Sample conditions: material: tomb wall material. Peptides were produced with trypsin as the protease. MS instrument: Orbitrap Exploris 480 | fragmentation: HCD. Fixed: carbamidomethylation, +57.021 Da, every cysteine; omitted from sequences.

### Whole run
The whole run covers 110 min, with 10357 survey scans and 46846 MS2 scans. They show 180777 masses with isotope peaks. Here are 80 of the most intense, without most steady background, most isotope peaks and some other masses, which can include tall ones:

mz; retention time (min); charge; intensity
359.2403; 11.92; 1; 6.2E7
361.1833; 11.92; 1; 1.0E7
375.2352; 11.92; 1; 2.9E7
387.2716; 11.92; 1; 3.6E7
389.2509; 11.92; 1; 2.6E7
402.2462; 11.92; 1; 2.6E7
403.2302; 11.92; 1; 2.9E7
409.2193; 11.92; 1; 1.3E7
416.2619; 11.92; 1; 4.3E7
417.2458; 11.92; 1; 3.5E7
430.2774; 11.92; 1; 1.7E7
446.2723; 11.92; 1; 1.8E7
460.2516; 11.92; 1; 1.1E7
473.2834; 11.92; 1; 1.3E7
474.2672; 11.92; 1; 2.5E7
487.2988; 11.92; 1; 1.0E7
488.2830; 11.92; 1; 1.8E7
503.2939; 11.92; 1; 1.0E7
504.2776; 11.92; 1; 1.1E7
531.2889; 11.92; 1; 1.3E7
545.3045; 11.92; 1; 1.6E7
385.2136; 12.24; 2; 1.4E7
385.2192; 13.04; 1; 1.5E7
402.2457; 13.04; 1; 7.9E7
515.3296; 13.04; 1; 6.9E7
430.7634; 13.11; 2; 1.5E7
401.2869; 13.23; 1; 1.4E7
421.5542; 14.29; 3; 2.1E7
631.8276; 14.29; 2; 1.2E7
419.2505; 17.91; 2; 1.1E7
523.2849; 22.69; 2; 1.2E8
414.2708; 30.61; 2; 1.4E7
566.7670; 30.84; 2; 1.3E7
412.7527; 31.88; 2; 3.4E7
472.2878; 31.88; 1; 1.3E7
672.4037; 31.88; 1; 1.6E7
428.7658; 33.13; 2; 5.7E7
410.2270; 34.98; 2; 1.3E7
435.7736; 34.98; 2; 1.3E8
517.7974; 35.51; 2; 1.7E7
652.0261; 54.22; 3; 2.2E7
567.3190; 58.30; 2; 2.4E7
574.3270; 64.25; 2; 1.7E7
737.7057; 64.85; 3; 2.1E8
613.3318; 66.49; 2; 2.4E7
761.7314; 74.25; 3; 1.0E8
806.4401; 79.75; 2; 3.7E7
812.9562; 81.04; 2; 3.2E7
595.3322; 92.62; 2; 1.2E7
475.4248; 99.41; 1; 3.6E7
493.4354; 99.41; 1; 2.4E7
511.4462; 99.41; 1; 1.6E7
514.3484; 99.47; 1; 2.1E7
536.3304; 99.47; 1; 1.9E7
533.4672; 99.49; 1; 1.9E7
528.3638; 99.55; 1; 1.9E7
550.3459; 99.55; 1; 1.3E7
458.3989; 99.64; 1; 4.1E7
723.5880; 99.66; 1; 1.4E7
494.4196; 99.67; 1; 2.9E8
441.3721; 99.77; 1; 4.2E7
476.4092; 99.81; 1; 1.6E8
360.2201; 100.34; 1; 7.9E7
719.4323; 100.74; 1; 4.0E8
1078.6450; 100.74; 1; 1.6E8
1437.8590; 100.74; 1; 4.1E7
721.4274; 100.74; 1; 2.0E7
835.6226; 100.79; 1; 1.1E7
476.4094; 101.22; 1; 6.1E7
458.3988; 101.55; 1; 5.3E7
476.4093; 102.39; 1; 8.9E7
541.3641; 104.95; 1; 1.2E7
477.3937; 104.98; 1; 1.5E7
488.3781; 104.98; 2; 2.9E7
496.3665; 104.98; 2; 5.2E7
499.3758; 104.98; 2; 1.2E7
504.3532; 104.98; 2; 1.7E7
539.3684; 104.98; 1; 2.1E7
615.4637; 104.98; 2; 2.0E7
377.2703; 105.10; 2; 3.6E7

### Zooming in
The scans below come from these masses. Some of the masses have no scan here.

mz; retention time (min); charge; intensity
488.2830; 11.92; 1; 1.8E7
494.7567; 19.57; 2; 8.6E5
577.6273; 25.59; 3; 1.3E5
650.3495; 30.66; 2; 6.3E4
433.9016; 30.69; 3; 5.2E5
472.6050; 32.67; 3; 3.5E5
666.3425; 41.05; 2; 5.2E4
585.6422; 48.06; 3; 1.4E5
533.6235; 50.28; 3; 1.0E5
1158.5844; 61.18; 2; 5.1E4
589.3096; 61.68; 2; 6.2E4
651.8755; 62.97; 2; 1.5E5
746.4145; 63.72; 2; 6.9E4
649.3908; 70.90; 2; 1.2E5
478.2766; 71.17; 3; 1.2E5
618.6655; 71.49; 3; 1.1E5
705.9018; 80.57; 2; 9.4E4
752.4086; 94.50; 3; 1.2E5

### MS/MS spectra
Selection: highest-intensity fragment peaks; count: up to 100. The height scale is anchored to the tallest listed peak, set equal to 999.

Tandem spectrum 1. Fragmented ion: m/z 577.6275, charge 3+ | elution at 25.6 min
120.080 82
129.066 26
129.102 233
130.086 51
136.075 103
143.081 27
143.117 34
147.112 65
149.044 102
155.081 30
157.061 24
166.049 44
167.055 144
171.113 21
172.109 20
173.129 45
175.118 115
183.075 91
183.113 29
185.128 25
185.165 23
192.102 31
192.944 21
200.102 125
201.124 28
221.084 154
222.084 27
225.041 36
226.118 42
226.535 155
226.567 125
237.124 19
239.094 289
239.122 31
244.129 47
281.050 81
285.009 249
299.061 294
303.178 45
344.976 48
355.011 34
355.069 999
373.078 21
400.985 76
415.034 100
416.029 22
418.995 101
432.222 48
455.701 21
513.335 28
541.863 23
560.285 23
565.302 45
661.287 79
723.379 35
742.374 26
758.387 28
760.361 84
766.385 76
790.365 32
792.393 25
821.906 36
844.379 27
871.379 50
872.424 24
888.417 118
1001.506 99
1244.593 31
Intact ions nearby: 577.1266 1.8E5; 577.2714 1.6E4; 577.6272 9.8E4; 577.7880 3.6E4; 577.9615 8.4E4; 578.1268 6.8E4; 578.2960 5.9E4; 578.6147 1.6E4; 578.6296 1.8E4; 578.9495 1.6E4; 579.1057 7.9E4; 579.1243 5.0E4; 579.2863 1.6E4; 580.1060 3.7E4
Peptide: AQSSLDKLQVNDEQR [99%]
Fragment annotation: y1 (175.118), y2 (303.178), y3 (432.222), y5 (661.287), y6 (760.361), y7 (888.417), y8 (1001.506), y9++ (565.302), y13++ (766.385), b2 (200.102), y7-NH3 (871.379), y14-NH3++ (821.906), b2-NH3 (183.075), a2 (172.109)

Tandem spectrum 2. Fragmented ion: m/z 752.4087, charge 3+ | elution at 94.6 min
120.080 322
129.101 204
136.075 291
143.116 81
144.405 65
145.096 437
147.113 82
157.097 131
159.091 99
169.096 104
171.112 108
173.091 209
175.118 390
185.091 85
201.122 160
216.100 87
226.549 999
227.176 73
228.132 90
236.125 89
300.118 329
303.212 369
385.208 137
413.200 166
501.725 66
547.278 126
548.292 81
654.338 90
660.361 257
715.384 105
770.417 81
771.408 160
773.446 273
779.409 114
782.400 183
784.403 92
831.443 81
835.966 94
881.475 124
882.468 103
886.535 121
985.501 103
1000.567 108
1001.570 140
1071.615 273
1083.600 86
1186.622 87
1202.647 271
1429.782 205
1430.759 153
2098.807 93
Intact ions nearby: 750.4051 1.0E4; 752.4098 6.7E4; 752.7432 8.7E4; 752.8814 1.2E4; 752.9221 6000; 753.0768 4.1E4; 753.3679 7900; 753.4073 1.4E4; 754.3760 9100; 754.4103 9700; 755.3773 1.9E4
Peptide: TAPSDILQGAVMANLLLEDKR [99%]
Fragment annotation: y1 (175.118), y2 (303.212), y4 (547.278), y5 (660.361), y6 (773.446), y7 (886.535), y8 (1000.567), y9 (1071.615), y10 (1202.647), y13 (1429.782), y13++ (715.384), y14++ (779.409), y15++ (835.966), b2 (173.091), y14-H2O++ (770.417), a2 (145.096), internal GAV (228.132), internal PSD (300.118), internal PSDI (413.200), internal PSDILQ (654.338)

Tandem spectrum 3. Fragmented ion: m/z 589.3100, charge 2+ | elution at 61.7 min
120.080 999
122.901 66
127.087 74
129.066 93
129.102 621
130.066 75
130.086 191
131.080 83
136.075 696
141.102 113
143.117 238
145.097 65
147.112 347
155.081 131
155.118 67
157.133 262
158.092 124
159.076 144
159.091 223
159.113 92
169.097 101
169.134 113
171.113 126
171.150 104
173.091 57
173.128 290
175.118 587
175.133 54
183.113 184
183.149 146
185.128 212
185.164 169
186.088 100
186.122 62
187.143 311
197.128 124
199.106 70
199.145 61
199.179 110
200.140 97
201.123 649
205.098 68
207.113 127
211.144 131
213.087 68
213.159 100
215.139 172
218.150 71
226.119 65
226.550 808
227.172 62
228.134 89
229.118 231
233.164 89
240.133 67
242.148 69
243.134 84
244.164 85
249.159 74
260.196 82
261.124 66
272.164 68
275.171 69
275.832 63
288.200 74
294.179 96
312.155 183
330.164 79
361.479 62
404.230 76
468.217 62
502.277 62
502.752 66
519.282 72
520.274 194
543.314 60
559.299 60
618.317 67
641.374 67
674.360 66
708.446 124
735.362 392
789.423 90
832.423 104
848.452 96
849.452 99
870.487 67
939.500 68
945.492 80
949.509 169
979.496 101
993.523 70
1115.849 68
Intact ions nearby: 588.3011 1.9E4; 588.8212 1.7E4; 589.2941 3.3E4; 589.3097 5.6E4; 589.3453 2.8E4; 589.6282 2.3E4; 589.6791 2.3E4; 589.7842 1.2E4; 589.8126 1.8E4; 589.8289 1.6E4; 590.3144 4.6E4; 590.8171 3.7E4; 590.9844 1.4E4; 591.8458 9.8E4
Peptide: DLTLGASPEFK [85%]
Fragment annotation: y1 (147.112), y2 (294.179), y4 (520.274), y7 (735.362), y8 (848.452), b2 (229.118), b3 (330.164), y1-H2O (129.102), y1-NH3 (130.086), b3-H2O (312.155), a2 (201.123), internal LGA (242.148), imm. F (120.080), y8 isotope (849.452)

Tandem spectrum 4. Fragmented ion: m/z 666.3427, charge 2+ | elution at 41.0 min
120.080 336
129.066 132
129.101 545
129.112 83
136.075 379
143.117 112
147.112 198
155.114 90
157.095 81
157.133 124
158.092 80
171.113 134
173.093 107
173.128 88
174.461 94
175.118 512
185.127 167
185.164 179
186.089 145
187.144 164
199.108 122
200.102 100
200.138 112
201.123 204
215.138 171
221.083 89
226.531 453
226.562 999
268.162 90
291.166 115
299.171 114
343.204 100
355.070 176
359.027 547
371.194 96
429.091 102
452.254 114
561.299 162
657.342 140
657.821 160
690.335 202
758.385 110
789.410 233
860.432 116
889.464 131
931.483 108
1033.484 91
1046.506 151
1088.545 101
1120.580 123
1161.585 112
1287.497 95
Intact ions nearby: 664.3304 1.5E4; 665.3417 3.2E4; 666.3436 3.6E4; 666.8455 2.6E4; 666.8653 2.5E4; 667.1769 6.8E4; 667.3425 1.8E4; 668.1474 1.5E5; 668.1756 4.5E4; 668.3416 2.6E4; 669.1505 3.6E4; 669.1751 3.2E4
Peptide: not identified

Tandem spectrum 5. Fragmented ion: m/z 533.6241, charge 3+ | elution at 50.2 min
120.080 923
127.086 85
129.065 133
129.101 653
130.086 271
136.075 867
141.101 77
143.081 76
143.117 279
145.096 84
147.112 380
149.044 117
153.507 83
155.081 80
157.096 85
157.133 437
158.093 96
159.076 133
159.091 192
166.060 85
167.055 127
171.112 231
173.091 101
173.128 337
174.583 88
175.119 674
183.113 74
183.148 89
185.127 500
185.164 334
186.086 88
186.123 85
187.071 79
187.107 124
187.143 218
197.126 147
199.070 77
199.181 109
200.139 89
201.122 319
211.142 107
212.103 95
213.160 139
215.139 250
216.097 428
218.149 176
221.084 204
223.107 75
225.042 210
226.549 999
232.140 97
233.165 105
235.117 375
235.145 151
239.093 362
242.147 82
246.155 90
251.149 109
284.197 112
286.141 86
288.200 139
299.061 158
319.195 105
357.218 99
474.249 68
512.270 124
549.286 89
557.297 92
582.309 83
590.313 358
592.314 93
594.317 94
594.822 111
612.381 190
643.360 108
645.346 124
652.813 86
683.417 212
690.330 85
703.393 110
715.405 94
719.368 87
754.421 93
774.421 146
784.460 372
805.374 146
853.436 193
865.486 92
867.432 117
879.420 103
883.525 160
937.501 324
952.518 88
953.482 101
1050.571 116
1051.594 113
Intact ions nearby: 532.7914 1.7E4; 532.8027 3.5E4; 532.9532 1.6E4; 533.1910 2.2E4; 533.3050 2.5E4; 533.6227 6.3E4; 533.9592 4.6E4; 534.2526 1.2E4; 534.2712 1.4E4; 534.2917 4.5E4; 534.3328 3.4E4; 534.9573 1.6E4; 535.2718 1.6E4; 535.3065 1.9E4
Peptide: TNVPHIYAIGDVTAK [99%]
Fragment annotation: y1 (147.112), y2 (218.149), y3 (319.195), y6 (590.313), y7 (703.393), y8 (774.421), y9 (937.501), y10 (1050.571), y11++ (594.317), b2 (216.097), b5 (549.286), y1-H2O (129.101), y1-NH3 (130.086), y2-H2O (200.139), y2-NH3 (201.122), b2-NH3 (199.070), b6-NH3 (645.346), b8-NH3 (879.420), internal AIG (242.147), imm. Y (136.075), y11++ isotope (594.822)

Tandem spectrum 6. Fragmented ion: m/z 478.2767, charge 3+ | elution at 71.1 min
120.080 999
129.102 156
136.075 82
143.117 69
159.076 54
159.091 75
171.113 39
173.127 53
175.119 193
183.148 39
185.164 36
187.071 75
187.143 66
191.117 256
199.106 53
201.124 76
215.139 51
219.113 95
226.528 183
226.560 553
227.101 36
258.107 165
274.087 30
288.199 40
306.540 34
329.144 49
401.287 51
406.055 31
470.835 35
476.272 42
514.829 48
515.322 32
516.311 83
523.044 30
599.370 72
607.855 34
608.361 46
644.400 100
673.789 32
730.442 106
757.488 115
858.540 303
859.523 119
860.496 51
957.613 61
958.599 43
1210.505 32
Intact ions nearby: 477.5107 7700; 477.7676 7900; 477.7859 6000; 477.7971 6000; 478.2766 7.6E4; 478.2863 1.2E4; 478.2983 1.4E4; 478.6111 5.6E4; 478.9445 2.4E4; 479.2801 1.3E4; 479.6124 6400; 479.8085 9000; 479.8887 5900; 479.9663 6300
Peptide: FAADAVTLKDILR [99%]
Fragment annotation: y1 (175.119), y2 (288.199), y3 (401.287), y4 (516.311), y5 (644.400), y6 (757.488), y7 (858.540), y8 (957.613), y9++ (514.829), y11++ (607.855), b2 (219.113), a2 (191.117), internal AV-CO (143.117), internal AD-CO (159.076), internal AV (171.113), internal VT-CO (173.127), internal AD (187.071), internal TL-CO (187.143), internal VT (201.124), internal TL (215.139), internal AAD (258.107), internal AADA (329.144), imm. F (120.080), y11++ isotope (608.361)

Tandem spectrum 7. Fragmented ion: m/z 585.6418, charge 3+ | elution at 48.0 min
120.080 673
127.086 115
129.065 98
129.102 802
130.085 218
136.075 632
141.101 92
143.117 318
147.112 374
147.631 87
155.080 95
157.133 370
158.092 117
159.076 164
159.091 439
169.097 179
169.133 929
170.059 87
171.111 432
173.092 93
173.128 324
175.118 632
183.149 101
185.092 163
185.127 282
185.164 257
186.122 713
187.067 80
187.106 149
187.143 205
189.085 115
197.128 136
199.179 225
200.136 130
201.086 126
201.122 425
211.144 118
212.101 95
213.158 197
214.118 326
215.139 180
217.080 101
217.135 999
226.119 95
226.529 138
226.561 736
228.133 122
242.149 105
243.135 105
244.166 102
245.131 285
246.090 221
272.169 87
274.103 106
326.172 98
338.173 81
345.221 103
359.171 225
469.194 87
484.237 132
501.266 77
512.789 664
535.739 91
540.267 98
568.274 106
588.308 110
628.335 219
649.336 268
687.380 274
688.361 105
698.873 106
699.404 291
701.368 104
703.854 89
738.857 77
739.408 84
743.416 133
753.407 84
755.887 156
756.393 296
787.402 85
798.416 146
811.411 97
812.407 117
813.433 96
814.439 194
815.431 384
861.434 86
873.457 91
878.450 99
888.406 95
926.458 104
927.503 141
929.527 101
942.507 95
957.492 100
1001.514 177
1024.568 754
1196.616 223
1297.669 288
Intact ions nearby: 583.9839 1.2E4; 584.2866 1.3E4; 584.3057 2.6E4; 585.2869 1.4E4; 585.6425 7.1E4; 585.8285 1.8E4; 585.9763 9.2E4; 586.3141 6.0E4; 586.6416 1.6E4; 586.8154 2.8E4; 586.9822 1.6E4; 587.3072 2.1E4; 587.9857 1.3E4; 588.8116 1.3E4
Peptide: IMNVTGDPIDERGPIK [99%]
Fragment annotation: y1 (147.112), y6 (699.404), y7 (814.439), y8 (927.503), y9 (1024.568), y9++ (512.789), y11 (1196.616), y12 (1297.669), y12++ (649.336), y13++ (698.873), y14++ (755.887), b2 (245.131), b3 (359.171), y1-H2O (129.102), y1-NH3 (130.085), y15-H2O++ (812.407), a2 (217.135), internal TGD (274.103)

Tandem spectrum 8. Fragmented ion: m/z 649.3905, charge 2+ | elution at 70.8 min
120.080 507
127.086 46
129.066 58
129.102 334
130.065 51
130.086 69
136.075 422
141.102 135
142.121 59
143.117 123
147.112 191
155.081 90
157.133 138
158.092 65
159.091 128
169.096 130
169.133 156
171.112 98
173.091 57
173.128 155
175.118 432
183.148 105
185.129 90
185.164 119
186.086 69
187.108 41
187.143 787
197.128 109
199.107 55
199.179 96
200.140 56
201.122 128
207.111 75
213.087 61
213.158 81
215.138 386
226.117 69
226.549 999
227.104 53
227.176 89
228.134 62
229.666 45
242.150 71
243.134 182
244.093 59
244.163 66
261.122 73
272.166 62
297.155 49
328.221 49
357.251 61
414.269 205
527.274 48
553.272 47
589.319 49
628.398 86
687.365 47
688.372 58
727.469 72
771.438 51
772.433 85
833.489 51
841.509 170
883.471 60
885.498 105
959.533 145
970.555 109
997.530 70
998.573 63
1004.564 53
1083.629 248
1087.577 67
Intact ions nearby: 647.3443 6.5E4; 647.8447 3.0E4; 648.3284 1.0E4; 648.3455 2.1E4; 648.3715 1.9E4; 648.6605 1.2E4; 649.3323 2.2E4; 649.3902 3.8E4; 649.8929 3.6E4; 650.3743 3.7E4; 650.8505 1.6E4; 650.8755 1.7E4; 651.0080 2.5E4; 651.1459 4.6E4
Peptide: TILENVTLGPIK [99%]
Fragment annotation: y1 (147.112), y3 (357.251), y4 (414.269), y6 (628.398), y7 (727.469), y8 (841.509), y9 (970.555), y10 (1083.629), b2 (215.138), b3 (328.221), y1-H2O (129.102), y1-NH3 (130.086), b2-H2O (197.128), a2 (187.143)

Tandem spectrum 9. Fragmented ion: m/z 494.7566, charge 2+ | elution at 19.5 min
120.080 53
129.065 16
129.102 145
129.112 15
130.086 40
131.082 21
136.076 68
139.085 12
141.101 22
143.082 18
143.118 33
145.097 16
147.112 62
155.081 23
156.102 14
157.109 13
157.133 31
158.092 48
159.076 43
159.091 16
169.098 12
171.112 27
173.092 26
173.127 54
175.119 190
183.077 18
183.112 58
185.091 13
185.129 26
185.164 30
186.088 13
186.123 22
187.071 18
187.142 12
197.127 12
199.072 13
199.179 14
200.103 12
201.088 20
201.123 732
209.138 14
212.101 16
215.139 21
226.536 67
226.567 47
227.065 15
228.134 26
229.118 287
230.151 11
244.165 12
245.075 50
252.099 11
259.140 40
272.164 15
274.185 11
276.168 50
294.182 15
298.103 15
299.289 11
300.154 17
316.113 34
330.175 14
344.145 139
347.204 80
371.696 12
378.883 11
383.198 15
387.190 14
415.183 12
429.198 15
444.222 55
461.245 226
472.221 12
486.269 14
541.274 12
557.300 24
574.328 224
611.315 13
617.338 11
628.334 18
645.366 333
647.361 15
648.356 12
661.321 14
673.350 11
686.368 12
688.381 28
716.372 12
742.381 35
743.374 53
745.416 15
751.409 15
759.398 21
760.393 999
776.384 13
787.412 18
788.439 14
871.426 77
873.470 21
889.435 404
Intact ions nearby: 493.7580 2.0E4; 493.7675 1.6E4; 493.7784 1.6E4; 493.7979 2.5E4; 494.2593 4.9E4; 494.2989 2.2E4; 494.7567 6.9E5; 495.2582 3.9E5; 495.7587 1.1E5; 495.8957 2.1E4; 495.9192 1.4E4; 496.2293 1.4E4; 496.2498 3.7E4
Peptide: unknown

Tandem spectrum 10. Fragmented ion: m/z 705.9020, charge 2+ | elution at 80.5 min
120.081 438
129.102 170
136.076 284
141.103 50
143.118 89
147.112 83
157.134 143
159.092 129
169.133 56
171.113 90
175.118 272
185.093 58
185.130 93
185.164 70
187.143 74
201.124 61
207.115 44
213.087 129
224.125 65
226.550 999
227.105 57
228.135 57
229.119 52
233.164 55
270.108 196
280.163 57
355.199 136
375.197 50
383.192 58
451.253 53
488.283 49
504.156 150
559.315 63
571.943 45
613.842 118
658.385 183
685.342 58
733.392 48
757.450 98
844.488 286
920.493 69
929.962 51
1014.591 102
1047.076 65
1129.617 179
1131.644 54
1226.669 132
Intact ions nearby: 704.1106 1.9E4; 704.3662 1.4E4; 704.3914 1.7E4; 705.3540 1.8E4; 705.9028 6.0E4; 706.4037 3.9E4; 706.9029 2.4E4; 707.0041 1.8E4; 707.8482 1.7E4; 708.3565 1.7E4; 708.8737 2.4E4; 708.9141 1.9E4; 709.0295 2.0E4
Peptide: ALPDGLSVVALAER [99%]
Fragment annotation: y1 (175.118), y3 (375.197), y4 (488.283), y5 (559.315), y6 (658.385), y7 (757.450), y8 (844.488), y10 (1014.591), y11 (1129.617), y12 (1226.669), y12++ (613.842), b2 (185.130), a2 (157.134), internal PDG (270.108), internal LPDG (383.192)

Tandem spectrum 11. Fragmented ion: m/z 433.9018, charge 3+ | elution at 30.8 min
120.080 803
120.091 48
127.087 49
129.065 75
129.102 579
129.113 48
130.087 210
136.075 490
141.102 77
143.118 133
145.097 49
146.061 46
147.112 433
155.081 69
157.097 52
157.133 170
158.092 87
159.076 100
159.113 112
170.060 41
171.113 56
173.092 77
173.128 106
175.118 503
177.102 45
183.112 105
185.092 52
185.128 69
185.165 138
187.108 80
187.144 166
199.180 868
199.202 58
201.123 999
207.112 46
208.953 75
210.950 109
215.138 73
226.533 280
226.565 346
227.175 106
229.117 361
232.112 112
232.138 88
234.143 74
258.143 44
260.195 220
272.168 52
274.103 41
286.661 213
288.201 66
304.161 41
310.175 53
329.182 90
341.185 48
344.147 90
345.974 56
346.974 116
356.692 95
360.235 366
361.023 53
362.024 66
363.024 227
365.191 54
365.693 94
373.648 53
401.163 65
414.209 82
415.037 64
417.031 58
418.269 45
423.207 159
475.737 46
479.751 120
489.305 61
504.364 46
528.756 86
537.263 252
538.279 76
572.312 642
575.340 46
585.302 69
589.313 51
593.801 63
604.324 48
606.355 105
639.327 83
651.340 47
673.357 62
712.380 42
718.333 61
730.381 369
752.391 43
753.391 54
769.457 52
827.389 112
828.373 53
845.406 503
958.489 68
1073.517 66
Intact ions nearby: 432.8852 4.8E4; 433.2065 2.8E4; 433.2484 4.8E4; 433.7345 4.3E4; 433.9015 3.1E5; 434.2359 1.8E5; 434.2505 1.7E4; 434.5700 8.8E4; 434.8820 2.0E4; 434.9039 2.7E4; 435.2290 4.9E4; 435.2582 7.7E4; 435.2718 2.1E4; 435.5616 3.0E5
Peptide: LIDLDGTPDKGR [99%]
Fragment annotation: y1 (175.118), y2 (232.138), y3 (360.235), y5 (572.312), y5++ (286.661), y6 (673.357), y7 (730.381), y7++ (365.693), y8 (845.406), y8++ (423.207), y9 (958.489), y9++ (479.751), y10 (1073.517), y10++ (537.263), y11++ (593.801), b2 (227.175), y1-NH3 (158.092), y7-H2O (712.380), y7-H2O++ (356.692), y8-H2O (827.389), y8-NH3 (828.373), y8-H2O++ (414.209), y10-NH3++ (528.756), a2 (199.180), internal DGT (274.103), internal DLDG (401.163), imm. R (129.113)

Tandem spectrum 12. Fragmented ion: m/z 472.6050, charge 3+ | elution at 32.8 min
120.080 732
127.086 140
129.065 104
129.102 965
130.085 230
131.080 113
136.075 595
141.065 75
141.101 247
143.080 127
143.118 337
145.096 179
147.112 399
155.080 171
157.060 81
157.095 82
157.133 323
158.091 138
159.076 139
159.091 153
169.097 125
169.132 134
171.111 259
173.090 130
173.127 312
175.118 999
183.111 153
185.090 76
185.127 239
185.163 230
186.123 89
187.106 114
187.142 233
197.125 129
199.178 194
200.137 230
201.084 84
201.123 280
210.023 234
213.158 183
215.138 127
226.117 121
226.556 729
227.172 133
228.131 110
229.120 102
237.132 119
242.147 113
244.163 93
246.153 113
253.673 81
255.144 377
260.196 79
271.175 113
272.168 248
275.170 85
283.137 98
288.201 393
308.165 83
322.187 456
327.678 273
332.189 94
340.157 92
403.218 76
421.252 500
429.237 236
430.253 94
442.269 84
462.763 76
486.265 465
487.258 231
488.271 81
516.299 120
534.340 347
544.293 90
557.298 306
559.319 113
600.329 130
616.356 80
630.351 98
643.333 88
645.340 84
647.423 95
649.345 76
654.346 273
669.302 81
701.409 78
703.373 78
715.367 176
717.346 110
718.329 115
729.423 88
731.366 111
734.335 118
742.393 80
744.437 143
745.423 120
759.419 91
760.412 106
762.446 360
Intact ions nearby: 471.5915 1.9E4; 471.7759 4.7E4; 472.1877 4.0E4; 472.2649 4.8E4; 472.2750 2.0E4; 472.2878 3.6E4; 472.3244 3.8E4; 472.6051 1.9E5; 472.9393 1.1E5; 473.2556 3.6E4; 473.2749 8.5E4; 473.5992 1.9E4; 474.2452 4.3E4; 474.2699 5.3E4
Peptide: IAHVILDPAGPGQK [99%]
Fragment annotation: y1 (147.112), y2 (275.170), y3 (332.189), y4 (429.237), y5 (486.265), y6 (557.298), y7 (654.346), y7++ (327.678), b2 (185.127), b3 (322.187), b4 (421.252), b5 (534.340), b6 (647.423), b7 (762.446), b8++ (430.253), y1-H2O (129.102), y1-NH3 (130.085), y13-NH3++ (643.333), b7-H2O (744.437), a2 (157.133), internal PAG (226.117), internal PGQ (283.137), internal GPGQ (340.157)

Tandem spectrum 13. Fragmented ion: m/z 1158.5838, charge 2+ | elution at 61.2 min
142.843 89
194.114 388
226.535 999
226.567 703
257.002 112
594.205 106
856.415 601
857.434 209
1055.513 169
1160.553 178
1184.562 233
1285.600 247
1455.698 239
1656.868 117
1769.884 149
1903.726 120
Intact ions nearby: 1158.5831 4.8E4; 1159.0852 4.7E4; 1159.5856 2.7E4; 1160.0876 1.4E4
Peptide: YGVQVNSLGLTEAQPENNVQR [90%]
Fragment annotation: y7 (856.415), y9 (1055.513), y10 (1184.562), y11 (1285.600), y13 (1455.698), y16 (1769.884)

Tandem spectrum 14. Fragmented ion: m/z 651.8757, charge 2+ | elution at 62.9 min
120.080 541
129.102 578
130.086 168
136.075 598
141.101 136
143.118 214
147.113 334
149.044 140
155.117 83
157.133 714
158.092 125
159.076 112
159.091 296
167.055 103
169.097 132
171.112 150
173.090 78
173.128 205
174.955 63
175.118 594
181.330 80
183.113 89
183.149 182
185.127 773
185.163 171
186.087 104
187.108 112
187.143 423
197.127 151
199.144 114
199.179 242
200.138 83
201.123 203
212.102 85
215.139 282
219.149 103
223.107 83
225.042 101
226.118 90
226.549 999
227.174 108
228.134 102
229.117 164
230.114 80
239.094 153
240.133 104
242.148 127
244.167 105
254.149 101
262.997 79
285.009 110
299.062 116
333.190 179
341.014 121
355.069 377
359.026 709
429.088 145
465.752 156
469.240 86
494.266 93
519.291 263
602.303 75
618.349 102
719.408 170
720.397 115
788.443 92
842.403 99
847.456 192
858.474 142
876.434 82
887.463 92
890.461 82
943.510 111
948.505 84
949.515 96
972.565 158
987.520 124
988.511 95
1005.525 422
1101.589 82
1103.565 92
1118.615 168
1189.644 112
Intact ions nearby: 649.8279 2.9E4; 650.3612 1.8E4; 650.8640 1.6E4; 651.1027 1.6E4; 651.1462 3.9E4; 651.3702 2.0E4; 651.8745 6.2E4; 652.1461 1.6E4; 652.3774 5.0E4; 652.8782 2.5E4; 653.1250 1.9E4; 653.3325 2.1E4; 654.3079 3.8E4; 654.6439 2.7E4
Peptide: IALGTQTVSVWK [99%]
Fragment annotation: y1 (147.113), y2 (333.190), y4 (519.291), y5 (618.349), y6 (719.408), y7 (847.456), y8 (948.505), y9 (1005.525), y10 (1118.615), y11 (1189.644), b2 (185.127), y1-H2O (129.102), y1-NH3 (130.086), y8-H2O++ (465.752), y9-H2O (987.520), y9-NH3 (988.511), y9-H2O++ (494.266), y10-NH3 (1101.589), a2 (157.133), internal ALG (242.148), imm. W (159.091), y8 isotope (949.515)

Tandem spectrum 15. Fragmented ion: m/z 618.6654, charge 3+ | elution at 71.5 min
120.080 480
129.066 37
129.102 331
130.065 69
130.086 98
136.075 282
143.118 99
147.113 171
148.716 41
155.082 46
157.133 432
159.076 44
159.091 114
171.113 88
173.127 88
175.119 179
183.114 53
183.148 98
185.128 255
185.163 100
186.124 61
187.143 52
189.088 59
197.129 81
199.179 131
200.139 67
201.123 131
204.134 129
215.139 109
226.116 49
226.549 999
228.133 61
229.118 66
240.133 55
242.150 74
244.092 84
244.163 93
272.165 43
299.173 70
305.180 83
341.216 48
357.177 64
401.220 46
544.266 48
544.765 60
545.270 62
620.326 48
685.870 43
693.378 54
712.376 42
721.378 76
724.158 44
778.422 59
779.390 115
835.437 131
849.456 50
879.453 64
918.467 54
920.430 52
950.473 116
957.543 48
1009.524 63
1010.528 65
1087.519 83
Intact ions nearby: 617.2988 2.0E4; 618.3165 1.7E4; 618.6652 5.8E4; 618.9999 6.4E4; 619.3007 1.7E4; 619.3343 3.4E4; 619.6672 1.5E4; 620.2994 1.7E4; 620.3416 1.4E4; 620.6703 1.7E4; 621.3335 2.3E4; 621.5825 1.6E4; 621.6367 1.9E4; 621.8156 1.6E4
Peptide: ALLDAGLLHGDCLTVTGK [99%]
Fragment annotation: y1 (147.113), y2 (204.134), y3 (305.180), y7 (778.422), y9 (950.473), y10 (1087.519), y10++ (544.266), y13++ (685.870), y14++ (721.378), y16++ (835.437), b2 (185.128), y1-H2O (129.102), y1-NH3 (130.086), y2-H2O (186.124), y14-H2O++ (712.376), a2 (157.133), internal AGL (242.150), internal DAG (244.092), internal LDAG (357.177), y10++ isotope (544.765), y10++ 2nd isotope (545.270)

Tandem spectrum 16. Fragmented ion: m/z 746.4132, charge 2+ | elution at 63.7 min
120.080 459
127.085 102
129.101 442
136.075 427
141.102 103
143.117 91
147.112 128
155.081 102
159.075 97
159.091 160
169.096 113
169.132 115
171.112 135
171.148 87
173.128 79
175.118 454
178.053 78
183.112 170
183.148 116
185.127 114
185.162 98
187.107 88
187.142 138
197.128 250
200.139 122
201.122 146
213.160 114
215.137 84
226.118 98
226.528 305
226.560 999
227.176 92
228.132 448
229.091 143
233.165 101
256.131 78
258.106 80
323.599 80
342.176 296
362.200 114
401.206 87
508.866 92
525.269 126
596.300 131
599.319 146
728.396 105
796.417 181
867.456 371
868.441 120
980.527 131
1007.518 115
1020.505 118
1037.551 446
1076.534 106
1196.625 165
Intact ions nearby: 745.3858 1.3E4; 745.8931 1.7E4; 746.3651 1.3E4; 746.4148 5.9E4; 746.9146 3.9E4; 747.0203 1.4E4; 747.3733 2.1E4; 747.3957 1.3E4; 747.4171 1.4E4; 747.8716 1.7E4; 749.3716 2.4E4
Peptide: INNLGIASLAYNTK [99%]
Fragment annotation: y1 (147.112), y3 (362.200), y4 (525.269), y5 (596.300), y7 (796.417), y8 (867.456), y9 (980.527), y10 (1037.551), b2 (228.132), b3 (342.176), y1-H2O (129.101), a2 (200.139), imm. Y (136.075)

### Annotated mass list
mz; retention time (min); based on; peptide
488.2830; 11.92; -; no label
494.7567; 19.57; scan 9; no label
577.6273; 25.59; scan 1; AQSSLDKLQVNDEQR
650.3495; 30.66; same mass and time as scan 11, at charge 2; LIDLDGTPDKGR
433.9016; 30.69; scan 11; LIDLDGTPDKGR
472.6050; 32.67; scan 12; IAHVILDPAGPGQK
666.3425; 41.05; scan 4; no label
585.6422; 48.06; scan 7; IMNVTGDPIDERGPIK
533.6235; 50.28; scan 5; TNVPHIYAIGDVTAK
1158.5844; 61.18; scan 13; YGVQVNSLGLTEAQPENNVQR
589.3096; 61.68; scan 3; DLTLGASPEFK
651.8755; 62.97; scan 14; IALGTQTVSVWK
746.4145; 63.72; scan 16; INNLGIASLAYNTK
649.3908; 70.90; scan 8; TILENVTLGPIK
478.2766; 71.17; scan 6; FAADAVTLKDILR
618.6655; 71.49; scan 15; ALLDAGLLHGDCLTVTGK
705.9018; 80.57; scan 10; ALPDGLSVVALAER
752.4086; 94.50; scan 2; TAPSDILQGAVMANLLLEDKR